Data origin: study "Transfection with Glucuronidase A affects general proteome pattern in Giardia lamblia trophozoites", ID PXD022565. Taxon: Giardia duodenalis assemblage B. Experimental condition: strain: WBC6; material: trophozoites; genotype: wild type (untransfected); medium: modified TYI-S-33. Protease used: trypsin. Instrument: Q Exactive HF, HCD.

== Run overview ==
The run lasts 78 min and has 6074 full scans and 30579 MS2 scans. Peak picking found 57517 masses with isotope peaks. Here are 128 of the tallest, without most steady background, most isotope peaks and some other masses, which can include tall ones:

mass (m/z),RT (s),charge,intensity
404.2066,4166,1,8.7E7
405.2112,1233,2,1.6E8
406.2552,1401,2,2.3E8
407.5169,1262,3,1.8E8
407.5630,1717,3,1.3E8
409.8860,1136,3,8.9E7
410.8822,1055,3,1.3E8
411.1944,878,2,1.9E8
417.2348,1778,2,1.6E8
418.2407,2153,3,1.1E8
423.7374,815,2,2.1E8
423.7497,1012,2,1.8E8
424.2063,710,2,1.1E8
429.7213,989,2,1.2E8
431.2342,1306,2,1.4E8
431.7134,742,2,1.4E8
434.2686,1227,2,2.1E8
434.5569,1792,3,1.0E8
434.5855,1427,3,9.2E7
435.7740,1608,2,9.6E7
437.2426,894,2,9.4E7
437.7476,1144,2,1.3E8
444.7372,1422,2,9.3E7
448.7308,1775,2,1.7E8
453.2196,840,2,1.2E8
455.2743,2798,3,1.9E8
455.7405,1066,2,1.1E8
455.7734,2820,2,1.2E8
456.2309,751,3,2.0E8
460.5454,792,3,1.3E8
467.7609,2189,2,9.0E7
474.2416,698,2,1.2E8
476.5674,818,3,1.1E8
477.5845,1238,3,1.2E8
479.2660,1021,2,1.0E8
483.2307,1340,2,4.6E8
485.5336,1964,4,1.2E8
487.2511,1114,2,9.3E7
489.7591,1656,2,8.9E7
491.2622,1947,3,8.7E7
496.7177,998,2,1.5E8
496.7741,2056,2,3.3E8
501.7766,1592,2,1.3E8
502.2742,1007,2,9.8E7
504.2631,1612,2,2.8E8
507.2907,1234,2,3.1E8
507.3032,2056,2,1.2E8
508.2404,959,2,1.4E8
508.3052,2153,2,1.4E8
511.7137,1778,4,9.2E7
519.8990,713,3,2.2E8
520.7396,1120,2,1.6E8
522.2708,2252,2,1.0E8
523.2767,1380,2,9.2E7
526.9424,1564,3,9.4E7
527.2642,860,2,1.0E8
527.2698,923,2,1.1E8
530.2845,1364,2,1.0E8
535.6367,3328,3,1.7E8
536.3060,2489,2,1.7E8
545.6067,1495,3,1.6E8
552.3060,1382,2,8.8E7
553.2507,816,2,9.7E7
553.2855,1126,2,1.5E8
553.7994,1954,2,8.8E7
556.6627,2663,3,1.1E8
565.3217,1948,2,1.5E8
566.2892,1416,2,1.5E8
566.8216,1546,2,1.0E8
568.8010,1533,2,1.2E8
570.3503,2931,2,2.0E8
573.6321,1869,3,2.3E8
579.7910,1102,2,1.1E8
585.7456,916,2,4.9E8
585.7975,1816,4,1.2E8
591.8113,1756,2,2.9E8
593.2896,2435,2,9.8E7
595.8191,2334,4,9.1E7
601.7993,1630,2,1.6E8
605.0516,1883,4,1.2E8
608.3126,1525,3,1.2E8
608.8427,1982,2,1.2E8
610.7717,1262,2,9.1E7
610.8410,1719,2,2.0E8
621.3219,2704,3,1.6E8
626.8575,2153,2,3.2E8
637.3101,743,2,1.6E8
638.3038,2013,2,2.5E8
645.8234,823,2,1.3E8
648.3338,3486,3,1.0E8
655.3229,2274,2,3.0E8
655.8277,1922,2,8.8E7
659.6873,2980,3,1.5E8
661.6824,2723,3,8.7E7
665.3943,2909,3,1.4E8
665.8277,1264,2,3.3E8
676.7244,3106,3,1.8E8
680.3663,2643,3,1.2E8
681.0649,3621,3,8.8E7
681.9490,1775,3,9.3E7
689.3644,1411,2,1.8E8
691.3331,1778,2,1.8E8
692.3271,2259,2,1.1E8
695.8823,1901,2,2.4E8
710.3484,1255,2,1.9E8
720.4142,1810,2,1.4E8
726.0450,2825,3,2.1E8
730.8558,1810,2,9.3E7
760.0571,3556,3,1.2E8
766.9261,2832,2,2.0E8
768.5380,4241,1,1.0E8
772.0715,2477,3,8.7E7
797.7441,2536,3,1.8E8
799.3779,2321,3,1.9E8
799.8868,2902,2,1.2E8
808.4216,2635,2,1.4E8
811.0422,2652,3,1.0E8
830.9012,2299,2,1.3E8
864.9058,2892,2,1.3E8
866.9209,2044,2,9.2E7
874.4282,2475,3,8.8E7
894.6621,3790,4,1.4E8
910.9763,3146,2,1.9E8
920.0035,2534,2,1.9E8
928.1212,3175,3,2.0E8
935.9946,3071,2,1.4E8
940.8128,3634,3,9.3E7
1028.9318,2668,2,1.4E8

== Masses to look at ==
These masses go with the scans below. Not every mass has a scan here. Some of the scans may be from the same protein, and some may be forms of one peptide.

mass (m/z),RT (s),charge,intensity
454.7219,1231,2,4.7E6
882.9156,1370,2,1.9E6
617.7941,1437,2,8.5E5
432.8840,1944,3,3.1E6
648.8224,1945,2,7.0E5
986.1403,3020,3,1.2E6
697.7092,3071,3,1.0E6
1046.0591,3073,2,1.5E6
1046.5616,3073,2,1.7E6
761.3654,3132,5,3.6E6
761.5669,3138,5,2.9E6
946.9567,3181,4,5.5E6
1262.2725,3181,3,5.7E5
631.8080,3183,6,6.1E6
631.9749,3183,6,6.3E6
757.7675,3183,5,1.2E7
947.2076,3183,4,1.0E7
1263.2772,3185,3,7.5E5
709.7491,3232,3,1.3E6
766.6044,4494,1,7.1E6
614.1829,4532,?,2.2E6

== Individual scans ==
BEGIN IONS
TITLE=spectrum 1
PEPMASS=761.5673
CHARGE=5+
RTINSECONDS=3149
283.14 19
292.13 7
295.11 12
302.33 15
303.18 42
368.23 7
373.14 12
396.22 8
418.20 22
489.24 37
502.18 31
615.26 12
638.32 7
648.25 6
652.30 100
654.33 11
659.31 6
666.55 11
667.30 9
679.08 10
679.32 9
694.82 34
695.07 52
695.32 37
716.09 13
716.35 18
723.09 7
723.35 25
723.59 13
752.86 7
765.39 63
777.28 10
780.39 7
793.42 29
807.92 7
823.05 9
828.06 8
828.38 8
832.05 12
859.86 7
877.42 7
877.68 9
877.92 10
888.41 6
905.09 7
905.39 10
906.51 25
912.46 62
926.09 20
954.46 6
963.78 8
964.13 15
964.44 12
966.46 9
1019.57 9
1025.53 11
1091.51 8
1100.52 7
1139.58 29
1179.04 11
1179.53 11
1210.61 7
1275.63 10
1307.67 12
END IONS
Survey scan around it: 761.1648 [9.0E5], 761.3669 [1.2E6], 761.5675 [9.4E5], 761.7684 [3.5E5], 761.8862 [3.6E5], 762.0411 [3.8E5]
Interpreted peaks: 283.14: PAN internal | 295.11: b2 | 303.18: y3 | 396.22: PANI internal | 418.20: y4 | 489.24: y5 | 648.25: b5 | 652.30: y6 | 765.39: y7 | 777.28: b6 | 807.92: y15++ | 832.05: b21+++ | 859.86: b14++ | 905.39: b7 | 912.46: y8 | 926.09: b24+++ | 963.78: b25+++ | 964.13: b25+++ iso1 | 1025.53: y9 | 1139.58: y10 | 1179.04: b20++ | 1210.61: y11 | 1307.67: y12
Leading candidate: FM(ox)HSEEKPDTELEEFAHLGIHPANIFLYADGAR picked at isotope +3 (almost certain, 99%)

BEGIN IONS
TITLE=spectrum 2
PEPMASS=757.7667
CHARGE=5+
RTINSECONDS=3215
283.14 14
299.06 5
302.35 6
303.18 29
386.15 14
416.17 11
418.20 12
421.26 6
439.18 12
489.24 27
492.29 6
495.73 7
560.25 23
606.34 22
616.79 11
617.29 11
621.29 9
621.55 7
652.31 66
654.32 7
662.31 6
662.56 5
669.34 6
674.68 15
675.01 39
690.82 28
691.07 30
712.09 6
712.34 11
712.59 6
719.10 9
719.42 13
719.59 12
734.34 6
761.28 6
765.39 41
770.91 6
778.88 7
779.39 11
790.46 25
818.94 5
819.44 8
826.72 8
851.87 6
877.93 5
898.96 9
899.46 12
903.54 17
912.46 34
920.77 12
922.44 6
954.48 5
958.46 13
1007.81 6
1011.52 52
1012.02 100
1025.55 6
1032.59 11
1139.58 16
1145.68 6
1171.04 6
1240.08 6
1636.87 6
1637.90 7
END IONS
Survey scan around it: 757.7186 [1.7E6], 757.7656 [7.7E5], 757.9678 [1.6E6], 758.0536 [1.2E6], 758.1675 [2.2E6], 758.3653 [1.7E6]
Interpreted peaks: 283.14: PAN internal | 303.18: y3 | 416.17: b3 | 418.20: y4 | 489.24: y5 | 652.31: y6 | 761.28: b6 | 765.39: y7 | 826.72: b21+++ | 851.87: b14++ | 912.46: y8 | 958.46: b25+++ | 1025.55: y9 | 1139.58: y10 | 1171.04: b20++
Leading candidate: FMHSEEKPDTELEEFAHLGIHPANIFLYADGAR (highly likely, 90%)
Likely also present: TFPQC(cam)PHEQLELAINAVFR, 3+, precursor 757.38. Ions: 421.26: y3 | 492.29: y4 | 606.34: y5 | 719.42: y6 | 790.46: y7 | 903.54: y8 | 1636.87: y14

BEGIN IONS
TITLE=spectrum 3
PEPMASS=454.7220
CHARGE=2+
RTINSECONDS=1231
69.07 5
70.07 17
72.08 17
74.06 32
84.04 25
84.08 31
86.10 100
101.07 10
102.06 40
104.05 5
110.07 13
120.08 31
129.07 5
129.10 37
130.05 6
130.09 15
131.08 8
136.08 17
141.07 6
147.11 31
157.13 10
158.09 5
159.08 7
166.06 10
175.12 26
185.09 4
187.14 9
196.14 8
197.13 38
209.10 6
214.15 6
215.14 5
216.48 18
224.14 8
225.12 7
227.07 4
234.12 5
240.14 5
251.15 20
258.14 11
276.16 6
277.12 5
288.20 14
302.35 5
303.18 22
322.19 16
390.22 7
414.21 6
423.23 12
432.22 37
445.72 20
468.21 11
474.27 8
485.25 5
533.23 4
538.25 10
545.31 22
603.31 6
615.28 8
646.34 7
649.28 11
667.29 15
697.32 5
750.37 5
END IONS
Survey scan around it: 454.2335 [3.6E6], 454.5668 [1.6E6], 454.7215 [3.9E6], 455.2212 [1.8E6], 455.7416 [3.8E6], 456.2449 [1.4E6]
Interpreted peaks: 84.04: imm. E-H2O | 84.08: imm. K-NH3 | 86.10: imm. L/I | 101.07: a1 | 102.06: imm. E | 120.08: imm. F | 129.10: y1-H2O | 130.09: y1-NH3 | 147.11: y1 | 214.15: a2 | 224.14: b2-H2O | 225.12: b2-NH3 | 258.14: y2-H2O | 276.16: y2 | 423.23: y3 | 445.72: precursor-H2O++ | 468.21: b4-H2O | 538.25: y4 | 615.28: b5-H2O | 649.28: y5-H2O | 667.29: y5
Leading candidate: QLEDFEK (almost certain, 99%)

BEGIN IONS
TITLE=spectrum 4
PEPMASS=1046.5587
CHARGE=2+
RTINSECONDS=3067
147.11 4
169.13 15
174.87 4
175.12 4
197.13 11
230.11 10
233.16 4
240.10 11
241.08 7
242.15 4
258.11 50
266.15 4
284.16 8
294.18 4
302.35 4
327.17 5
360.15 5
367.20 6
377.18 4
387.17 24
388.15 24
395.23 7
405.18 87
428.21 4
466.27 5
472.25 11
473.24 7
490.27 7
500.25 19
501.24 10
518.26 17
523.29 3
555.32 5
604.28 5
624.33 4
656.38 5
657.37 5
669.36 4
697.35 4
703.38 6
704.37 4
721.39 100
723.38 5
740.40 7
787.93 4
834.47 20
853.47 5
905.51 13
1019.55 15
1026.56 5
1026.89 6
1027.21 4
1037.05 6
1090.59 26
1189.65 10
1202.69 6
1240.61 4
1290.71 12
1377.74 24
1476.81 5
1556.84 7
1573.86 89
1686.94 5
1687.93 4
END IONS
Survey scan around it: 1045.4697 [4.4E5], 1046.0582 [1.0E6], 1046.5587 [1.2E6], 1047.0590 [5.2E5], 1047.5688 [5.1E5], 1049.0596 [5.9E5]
Interpreted peaks: 147.11: y1 | 169.13: PV-CO internal | 197.13: PV internal | 230.11: a2 | 240.10: b2-H2O | 241.08: b2-NH3 | 258.11: b2 | 266.15: PVS-H2O internal | 284.16: PVS internal | 294.18: y2 | 327.17: PTQ internal | 377.18: a3 | 387.17: b3-H2O | 388.15: b3-NH3 | 395.23: y3 | 405.18: b3 | 428.21: PTQT internal | 490.27: a4 | 500.25: b4-H2O | 501.24: b4-NH3 | 518.26: b4 | 523.29: y4 | 555.32: PVSTVA internal | 624.33: y5 | 697.35: b6-NH3 | 703.38: y6-H2O | 721.39: y6 | 834.47: y7 | 905.51: y8 | 1019.55: y9 | 1037.05: precursor-H2O++ | 1090.59: y10 | 1189.65: y11 | 1240.61: b12-NH3 | 1290.71: y12 | 1377.74: y13 | 1476.81: y14 | 1556.84: y15-NH3 | 1573.86: y15 | 1686.94: y16
Leading candidate: QEFLPVSTVANALPTQTFK picked at isotope +1 (almost certain, 99%)

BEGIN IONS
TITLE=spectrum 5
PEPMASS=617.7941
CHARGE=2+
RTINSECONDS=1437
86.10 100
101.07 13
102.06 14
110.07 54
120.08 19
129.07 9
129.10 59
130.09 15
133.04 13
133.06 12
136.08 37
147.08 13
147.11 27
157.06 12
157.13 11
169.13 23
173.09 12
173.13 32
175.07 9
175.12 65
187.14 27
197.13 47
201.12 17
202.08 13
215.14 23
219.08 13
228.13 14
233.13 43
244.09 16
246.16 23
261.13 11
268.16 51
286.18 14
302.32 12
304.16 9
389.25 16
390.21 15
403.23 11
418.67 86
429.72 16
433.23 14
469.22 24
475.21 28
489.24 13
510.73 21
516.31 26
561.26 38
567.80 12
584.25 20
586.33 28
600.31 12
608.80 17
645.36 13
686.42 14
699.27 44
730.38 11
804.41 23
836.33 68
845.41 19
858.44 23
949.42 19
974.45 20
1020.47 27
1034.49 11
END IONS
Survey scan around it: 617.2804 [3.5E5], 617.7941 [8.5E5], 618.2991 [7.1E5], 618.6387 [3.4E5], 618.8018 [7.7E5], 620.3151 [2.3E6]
Interpreted peaks: 86.10: imm. L/I | 110.07: imm. H | 136.08: imm. Y | 173.09: TA internal | 175.12: y1 | 187.14: a2 | 197.13: b2-H2O | 215.14: b2 | 268.16: b3-H2O | 286.18: b3 | 418.67: y6++ | 469.22: y3 | 475.21: y7++ | 510.73: y8++ | 561.26: y9++ | 584.25: y4 | 699.27: y5 | 836.33: y6 | 949.42: y7
Leading candidate: LTALHDDYMR (about even, 45%); alternatively ITALHDDYMR (about even, 45%)
Likely also present: SITESMPVQSR, 2+, precursor 617.81. Ions: 201.12: b2 | 390.21: y3 | 586.33: y5 | 845.41: b8 | 1034.49: y9

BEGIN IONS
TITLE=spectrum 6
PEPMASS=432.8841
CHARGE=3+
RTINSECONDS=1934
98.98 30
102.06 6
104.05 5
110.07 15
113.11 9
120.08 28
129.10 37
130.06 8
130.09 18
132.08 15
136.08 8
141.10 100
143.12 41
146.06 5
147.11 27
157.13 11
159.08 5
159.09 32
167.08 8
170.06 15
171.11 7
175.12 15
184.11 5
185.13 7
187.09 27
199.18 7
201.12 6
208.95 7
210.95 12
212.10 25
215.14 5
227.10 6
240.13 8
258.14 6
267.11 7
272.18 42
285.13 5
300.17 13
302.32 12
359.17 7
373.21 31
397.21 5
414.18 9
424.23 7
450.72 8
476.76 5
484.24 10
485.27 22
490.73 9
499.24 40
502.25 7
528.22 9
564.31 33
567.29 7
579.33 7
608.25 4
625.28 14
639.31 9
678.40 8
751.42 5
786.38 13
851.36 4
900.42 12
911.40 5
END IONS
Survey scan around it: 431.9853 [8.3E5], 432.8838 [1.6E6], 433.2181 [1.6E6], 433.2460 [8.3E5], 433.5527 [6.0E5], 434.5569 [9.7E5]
Interpreted peaks: 102.06: imm. E | 110.07: imm. H | 120.08: imm. F | 129.10: y1-H2O | 130.09: y1-NH3 | 147.11: y1 | 159.09: imm. W | 258.14: y2-H2O | 272.18: a2 | 300.17: b2 | 359.17: PNF internal | 373.21: y3 | 414.18: FHE internal | 450.72: y7++ | 484.24: y4-H2O | 490.73: y8-NH3++ | 499.24: y8++ | 502.25: y4 | 528.22: NFHE internal | 625.28: PNFHE internal | 639.31: y5 | 786.38: y6 | 900.42: y7
Leading candidate: LWPNFHEPEK (almost certain, 98%)

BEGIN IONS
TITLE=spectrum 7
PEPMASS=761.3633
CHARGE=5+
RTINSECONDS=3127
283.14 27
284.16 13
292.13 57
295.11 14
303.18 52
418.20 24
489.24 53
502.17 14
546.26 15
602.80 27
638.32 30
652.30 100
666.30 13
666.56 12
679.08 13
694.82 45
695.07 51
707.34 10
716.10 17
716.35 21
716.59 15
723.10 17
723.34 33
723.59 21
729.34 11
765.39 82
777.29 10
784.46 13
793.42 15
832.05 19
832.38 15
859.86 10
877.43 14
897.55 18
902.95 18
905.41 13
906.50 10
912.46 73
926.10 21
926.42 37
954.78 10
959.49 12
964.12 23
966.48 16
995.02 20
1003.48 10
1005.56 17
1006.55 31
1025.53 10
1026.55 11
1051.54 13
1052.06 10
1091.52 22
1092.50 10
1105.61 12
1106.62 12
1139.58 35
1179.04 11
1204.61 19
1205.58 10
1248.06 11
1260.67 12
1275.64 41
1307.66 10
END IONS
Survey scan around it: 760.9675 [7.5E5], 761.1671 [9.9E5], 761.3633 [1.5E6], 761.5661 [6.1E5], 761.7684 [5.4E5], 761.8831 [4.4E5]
Interpreted peaks: 283.14: PAN internal | 295.11: b2 | 303.18: y3 | 418.20: y4 | 489.24: y5 | 652.30: y6 | 765.39: y7 | 777.29: b6 | 832.05: b21+++ | 859.86: b14++ | 912.46: y8 | 1025.53: y9 | 1139.58: y10 | 1179.04: b20++ | 1307.66: y12
Leading candidate: FM(ox)HSEEKPDTELEEFAHLGIHPANIFLYADGAR picked at isotope +2 (highly likely, 90%)

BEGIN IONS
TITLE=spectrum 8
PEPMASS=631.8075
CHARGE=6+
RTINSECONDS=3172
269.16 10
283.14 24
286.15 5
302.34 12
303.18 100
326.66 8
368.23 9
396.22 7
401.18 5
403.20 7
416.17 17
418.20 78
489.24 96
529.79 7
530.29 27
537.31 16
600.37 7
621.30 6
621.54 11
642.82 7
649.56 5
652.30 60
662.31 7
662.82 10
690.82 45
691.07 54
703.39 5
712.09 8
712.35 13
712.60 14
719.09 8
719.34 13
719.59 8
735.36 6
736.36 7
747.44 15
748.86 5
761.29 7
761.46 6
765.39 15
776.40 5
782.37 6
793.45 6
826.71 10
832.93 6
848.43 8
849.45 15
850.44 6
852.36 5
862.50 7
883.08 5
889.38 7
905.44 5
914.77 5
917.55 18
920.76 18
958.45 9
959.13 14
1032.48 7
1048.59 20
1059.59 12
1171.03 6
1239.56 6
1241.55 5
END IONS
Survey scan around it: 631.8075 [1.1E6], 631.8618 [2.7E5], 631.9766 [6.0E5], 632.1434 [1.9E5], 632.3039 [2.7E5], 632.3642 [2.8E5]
Interpreted peaks: 283.14: PAN internal | 286.15: y3-NH3 | 303.18: y3 | 326.66: y6++ | 396.22: PANI internal | 401.18: y4-NH3 | 416.17: b3 | 418.20: y4 | 489.24: y5 | 652.30: y6 | 761.29: b6 | 765.39: y7 | 826.71: b21+++ | 889.38: b7 | 920.76: b24+++ | 958.45: b25+++ | 1171.03: b20++ | 1239.56: b21++
Leading candidate: FMHSEEKPDTELEEFAHLGIHPANIFLYADGAR picked at isotope +1 (highly likely, 85%)

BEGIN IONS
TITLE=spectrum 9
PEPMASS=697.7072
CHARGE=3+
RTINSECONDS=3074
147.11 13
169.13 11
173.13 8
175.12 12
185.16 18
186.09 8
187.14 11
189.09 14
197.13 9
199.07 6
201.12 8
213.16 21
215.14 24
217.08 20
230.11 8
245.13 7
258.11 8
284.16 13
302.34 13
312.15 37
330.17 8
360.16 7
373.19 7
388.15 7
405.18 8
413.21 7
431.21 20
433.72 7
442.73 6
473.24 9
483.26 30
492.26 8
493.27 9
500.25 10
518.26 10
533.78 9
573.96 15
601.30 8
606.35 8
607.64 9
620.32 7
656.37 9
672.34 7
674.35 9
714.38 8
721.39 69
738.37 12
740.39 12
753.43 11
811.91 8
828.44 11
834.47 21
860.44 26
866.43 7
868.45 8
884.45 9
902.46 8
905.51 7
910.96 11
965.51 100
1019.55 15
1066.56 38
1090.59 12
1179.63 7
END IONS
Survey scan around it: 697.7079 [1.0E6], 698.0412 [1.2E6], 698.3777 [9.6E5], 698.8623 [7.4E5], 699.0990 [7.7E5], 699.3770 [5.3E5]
Interpreted peaks: 147.11: y1 | 230.11: a2 | 258.11: b2 | 284.16: PVS internal | 388.15: b3-NH3 | 405.18: b3 | 500.25: b4-H2O | 518.26: b4 | 714.38: b6 | 721.39: y6 | 834.47: y7 | 884.45: b8-H2O | 902.46: b8 | 905.51: y8 | 1019.55: y9 | 1090.59: y10
Leading candidate: QEFLPVSTVANALPTQTFK (almost certain, 99%)
Likely also present: DTITPDFLQAFK, 2+, precursor 698.36. Ions: 217.08: b2 | 330.17: b3 | 431.21: b4 | 493.27: y4 | 753.43: y6 | 868.45: y7 | 965.51: y8 | 1066.56: y9 | 1179.63: y10

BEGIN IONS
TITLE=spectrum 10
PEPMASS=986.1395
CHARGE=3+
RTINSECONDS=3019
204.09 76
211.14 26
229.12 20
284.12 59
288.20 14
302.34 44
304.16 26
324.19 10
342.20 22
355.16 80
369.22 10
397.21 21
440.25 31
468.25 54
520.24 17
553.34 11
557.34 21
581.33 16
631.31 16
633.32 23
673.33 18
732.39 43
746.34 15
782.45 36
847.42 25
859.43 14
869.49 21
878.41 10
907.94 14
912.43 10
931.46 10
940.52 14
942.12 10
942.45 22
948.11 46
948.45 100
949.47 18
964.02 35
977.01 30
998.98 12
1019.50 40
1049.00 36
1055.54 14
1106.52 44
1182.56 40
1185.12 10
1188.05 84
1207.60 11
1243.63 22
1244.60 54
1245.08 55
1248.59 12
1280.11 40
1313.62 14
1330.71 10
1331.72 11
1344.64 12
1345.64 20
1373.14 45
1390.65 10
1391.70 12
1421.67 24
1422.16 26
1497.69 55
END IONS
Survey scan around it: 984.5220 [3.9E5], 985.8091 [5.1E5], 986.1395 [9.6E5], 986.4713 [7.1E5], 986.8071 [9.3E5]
Interpreted peaks: 211.14: b2 | 284.12: PGE internal | 304.16: y2 | 355.16: PGEA internal | 369.22: a4 | 397.21: b4 | 440.25: a5 | 468.25: b5 | 520.24: y4 | 553.34: a6 | 581.33: b6 | 631.31: PGEALY internal | 633.32: y5 | 732.39: y6 | 847.42: y7 | 859.43: b8 | 878.41: b16-H2O++ | 942.45: b9-H2O | 948.11: y25+++ | 948.45: y8 | 1019.50: y9 | 1049.00: y18++ | 1055.54: b10-H2O | 1106.52: y19++ | 1182.56: y10 | 1188.05: y20++ | 1244.60: y21++ | 1280.11: y22++ | 1313.62: y11 | 1344.64: y23++ | 1373.14: y24++ | 1421.67: y25++ | 1497.69: y13
Leading candidate: IPGEALYDTLNRDPSMYATDVLSEER picked at isotope +1 (almost certain, 99%)

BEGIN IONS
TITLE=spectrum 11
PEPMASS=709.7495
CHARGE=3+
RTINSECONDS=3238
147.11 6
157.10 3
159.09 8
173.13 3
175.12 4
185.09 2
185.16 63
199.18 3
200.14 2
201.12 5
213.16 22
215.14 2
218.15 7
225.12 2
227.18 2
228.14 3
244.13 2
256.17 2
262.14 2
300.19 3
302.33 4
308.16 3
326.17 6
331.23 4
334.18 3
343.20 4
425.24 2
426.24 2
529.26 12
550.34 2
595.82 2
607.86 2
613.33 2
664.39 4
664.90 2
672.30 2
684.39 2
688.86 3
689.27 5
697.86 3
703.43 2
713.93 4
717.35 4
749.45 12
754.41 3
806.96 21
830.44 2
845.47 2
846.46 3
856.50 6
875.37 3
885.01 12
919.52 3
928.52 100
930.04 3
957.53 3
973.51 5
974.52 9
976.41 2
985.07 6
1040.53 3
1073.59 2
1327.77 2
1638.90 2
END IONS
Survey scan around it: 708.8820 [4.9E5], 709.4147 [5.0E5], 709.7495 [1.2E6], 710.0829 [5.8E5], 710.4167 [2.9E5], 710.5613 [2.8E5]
Interpreted peaks: none
Leading candidate: unidentified

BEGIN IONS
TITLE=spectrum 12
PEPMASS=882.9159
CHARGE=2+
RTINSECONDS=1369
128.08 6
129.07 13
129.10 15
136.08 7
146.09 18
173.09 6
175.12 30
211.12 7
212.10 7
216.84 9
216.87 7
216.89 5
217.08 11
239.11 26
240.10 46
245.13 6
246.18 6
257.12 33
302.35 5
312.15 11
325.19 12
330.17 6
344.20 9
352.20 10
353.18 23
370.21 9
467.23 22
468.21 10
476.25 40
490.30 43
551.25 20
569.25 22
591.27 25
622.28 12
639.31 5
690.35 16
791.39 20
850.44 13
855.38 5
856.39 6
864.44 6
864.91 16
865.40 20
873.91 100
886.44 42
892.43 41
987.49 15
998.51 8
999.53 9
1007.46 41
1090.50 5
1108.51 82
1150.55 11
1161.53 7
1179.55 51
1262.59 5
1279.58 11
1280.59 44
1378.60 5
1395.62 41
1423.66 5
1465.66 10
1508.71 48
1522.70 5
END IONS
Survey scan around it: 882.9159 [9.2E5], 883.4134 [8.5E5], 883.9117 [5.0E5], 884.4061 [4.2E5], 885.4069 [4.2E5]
Interpreted peaks: 175.12: y1 | 217.08: DT internal | 239.11: b2-H2O | 240.10: b2-NH3 | 257.12: b2 | 312.15: LDT-H2O internal | 330.17: LDT internal | 352.20: b3-H2O | 353.18: b3-NH3 | 370.21: b3 | 467.23: b4-H2O | 476.25: y4 | 569.25: b5-NH3 | 591.27: y5 | 639.31: b6-H2O | 690.35: y6 | 791.39: y7 | 855.38: b8-H2O | 873.91: precursor-H2O++ | 892.43: y8 | 1007.46: y9 | 1090.50: y10-H2O | 1108.51: y10 | 1161.53: y11-H2O | 1179.55: y11 | 1262.59: y12-H2O | 1280.59: y12 | 1378.60: y13-NH3 | 1395.62: y13 | 1508.71: y14
Leading candidate: QQLDTATDTTVDTAER (almost certain, 99%)
Likely also present: TAQGEEYTPSGGNIADR, 2+, precursor 883.40. Ions: 173.09: b2 | 886.44: y9 | 987.49: y10 | 1150.55: y11 | 1279.58: y12 | 1465.66: y14

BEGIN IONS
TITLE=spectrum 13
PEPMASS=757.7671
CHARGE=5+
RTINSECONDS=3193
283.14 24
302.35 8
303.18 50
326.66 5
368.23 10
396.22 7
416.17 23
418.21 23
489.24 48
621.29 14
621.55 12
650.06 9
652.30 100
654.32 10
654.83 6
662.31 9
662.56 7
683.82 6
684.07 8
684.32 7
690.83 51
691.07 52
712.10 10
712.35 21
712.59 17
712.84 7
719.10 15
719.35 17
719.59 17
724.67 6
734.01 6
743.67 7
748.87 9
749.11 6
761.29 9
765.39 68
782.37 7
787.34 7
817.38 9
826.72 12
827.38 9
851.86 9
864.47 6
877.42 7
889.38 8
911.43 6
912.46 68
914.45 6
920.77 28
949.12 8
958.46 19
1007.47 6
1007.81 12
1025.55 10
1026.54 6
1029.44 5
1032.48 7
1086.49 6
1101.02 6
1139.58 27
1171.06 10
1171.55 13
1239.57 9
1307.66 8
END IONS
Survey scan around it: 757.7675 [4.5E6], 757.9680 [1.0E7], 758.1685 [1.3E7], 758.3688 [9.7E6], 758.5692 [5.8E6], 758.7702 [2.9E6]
Same precursor as scan 2 and at about the same time. The peaks in common include that scan's y3, y4, y5, y6, y7, y8, y9 and y10.
Interpreted peaks: 283.14: PAN internal | 303.18: y3 | 326.66: y6++ | 396.22: PANI internal | 416.17: b3 | 418.21: y4 | 489.24: y5 | 652.30: y6 | 761.29: b6 | 765.39: y7 | 787.34: b13++ | 826.72: b21+++ | 851.86: b14++ | 864.47: y16++ | 889.38: b7 | 912.46: y8 | 920.77: b24+++ | 958.46: b25+++ | 1007.47: b26+++ | 1025.55: y9 | 1029.44: b17++ | 1139.58: y10 | 1171.06: b20++ | 1239.57: b21++ | 1307.66: y12
Leading candidate: FMHSEEKPDTELEEFAHLGIHPANIFLYADGAR (almost certain, 99%)

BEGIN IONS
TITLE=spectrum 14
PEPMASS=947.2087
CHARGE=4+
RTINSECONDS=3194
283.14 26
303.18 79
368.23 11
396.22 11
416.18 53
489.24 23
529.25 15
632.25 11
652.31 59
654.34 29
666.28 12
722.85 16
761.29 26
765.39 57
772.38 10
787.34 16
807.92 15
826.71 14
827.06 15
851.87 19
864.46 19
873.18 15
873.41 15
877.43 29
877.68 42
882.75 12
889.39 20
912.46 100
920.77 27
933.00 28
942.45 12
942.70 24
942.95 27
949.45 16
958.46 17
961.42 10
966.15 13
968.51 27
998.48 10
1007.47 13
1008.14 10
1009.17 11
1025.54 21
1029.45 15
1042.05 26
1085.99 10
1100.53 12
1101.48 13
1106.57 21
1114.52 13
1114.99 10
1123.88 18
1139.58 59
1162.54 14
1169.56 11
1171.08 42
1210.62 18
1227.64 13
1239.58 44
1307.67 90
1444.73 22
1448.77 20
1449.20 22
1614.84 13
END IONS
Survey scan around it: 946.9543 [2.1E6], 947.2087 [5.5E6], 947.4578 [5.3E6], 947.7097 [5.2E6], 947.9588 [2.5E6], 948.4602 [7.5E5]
Interpreted peaks: 283.14: PAN internal | 303.18: y3 | 396.22: PANI internal | 416.18: b3 | 489.24: y5 | 632.25: b5 | 652.31: y6 | 654.34: y12++ | 666.28: b11++ | 761.29: b6 | 765.39: y7 | 787.34: b13++ | 807.92: y15++ | 826.71: b21+++ | 851.87: b14++ | 864.46: y16++ | 877.43: y31++++ | 877.68: y31++++ iso1 | 882.75: b23+++ | 889.39: b7 | 912.46: y8 | 920.77: b24+++ | 933.00: y17++ | 942.45: precursor-H2O++++ | 942.70: precursor-NH3++++ | 942.95: precursor-NH3++++ iso1 | 958.46: b25+++ | 966.15: y26+++ | 968.51: y18++ | 1007.47: b26+++ | 1025.54: y9 | 1029.45: b17++ | 1042.05: y19++ | 1085.99: b18++ | 1101.48: b9 | 1106.57: y20++ | 1114.52: b19++ | 1123.88: y30+++ | 1139.58: y10 | 1162.54: b20-NH3++ | 1169.56: y31+++ | 1171.08: y21++ | 1210.62: y11 | 1227.64: y22++ | 1239.58: b21++ | 1307.67: y12 | 1444.73: y13 | 1614.84: y15
Leading candidate: FMHSEEKPDTELEEFAHLGIHPANIFLYADGAR picked at isotope +1 (almost certain, 99%)

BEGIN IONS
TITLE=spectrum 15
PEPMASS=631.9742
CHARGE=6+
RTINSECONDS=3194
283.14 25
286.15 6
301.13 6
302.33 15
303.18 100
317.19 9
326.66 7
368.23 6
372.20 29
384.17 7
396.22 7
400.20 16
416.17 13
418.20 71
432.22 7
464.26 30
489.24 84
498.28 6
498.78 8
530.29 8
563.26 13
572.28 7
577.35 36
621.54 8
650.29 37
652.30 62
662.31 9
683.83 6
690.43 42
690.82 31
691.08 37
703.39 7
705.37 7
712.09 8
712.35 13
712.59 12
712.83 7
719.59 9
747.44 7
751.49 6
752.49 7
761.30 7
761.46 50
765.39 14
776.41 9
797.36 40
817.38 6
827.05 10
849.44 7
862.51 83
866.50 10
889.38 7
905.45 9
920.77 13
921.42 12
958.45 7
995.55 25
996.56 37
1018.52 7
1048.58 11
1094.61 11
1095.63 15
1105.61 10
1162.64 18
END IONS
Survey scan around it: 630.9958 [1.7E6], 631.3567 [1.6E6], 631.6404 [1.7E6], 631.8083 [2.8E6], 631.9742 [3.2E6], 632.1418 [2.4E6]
Interpreted peaks: 283.14: PAN internal | 286.15: y3-NH3 | 303.18: y3 | 326.66: y6++ | 396.22: PANI internal | 400.20: y4-H2O | 416.17: b3 | 418.20: y4 | 489.24: y5 | 652.30: y6 | 761.30: b6 | 765.39: y7 | 889.38: b7 | 920.77: b24+++ | 958.45: b25+++
Leading candidate: FMHSEEKPDTELEEFAHLGIHPANIFLYADGAR picked at isotope +2 (highly likely, 85%); alternatively FMHSEEKPDTELEEFAHLGIHPAN(deam)IFLYADGAR picked at isotope +1 (less likely, 5%)

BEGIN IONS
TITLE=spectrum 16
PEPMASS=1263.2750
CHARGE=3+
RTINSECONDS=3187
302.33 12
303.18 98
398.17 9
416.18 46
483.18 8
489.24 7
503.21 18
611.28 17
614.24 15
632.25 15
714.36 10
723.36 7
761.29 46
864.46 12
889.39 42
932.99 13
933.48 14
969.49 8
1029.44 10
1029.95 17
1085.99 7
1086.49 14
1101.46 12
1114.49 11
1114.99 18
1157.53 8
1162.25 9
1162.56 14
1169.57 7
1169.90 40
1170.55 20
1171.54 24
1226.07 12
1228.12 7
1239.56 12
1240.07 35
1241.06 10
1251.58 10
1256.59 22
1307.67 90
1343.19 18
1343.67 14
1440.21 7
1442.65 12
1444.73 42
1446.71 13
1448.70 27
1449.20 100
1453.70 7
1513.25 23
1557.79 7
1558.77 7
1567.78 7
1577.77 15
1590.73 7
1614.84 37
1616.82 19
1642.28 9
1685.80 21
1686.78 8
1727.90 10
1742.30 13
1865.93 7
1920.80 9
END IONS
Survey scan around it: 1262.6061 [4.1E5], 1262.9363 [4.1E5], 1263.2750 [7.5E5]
Interpreted peaks: 303.18: y3 | 398.17: b3-H2O | 416.18: b3 | 483.18: HSEE internal | 489.24: y5 | 503.21: b4 | 614.24: b5-H2O | 632.25: b5 | 714.36: y13-NH3++ | 761.29: b6 | 864.46: y16++ | 889.39: b7 | 932.99: y17++ | 1029.44: b17++ | 1029.95: b17++ iso1 | 1085.99: b18++ | 1086.49: b18++ iso1 | 1101.46: b9 | 1114.49: b19++ | 1114.99: b19++ iso1 | 1162.56: y21-NH3++ | 1169.57: y31+++ | 1239.56: b21++ | 1240.07: b21++ iso1 | 1256.59: precursor-NH3+++ | 1307.67: y12 | 1440.21: y26-NH3++ | 1444.73: y13 | 1448.70: y26++ | 1449.20: y26++ iso1 | 1558.77: b27-NH3++ | 1614.84: y15 | 1727.90: y16 | 1920.80: b16
Leading candidate: FMHSEEKPDTELEEFAHLGIHPANIFLYADGAR picked at isotope +3 (highly likely, 90%)

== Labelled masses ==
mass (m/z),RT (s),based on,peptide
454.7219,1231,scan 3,QLEDFEK
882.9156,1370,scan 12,QQLDTATDTTVDTAER
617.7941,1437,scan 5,LTALHDDYMR (I or L uncertain)
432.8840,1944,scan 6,LWPNFHEPEK
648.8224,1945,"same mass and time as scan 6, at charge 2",LWPNFHEPEK
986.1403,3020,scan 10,IPGEALYDTLNRDPSMYATDVLSEER picked at isotope +1
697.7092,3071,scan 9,QEFLPVSTVANALPTQTFK
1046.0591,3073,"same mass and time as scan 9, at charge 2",QEFLPVSTVANALPTQTFK
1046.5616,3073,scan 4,QEFLPVSTVANALPTQTFK picked at isotope +1
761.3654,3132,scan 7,FM(ox)HSEEKPDTELEEFAHLGIHPANIFLYADGAR picked at isotope +2
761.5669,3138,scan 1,FM(ox)HSEEKPDTELEEFAHLGIHPANIFLYADGAR picked at isotope +3
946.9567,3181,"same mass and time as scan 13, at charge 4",FMHSEEKPDTELEEFAHLGIHPANIFLYADGAR
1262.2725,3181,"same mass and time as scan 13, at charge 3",FMHSEEKPDTELEEFAHLGIHPANIFLYADGAR
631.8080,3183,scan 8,FMHSEEKPDTELEEFAHLGIHPANIFLYADGAR picked at isotope +1
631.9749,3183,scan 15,FMHSEEKPDTELEEFAHLGIHPANIFLYADGAR picked at isotope +2
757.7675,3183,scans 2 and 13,FMHSEEKPDTELEEFAHLGIHPANIFLYADGAR
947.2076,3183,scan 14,FMHSEEKPDTELEEFAHLGIHPANIFLYADGAR picked at isotope +1
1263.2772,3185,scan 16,FMHSEEKPDTELEEFAHLGIHPANIFLYADGAR picked at isotope +3
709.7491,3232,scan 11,unknown
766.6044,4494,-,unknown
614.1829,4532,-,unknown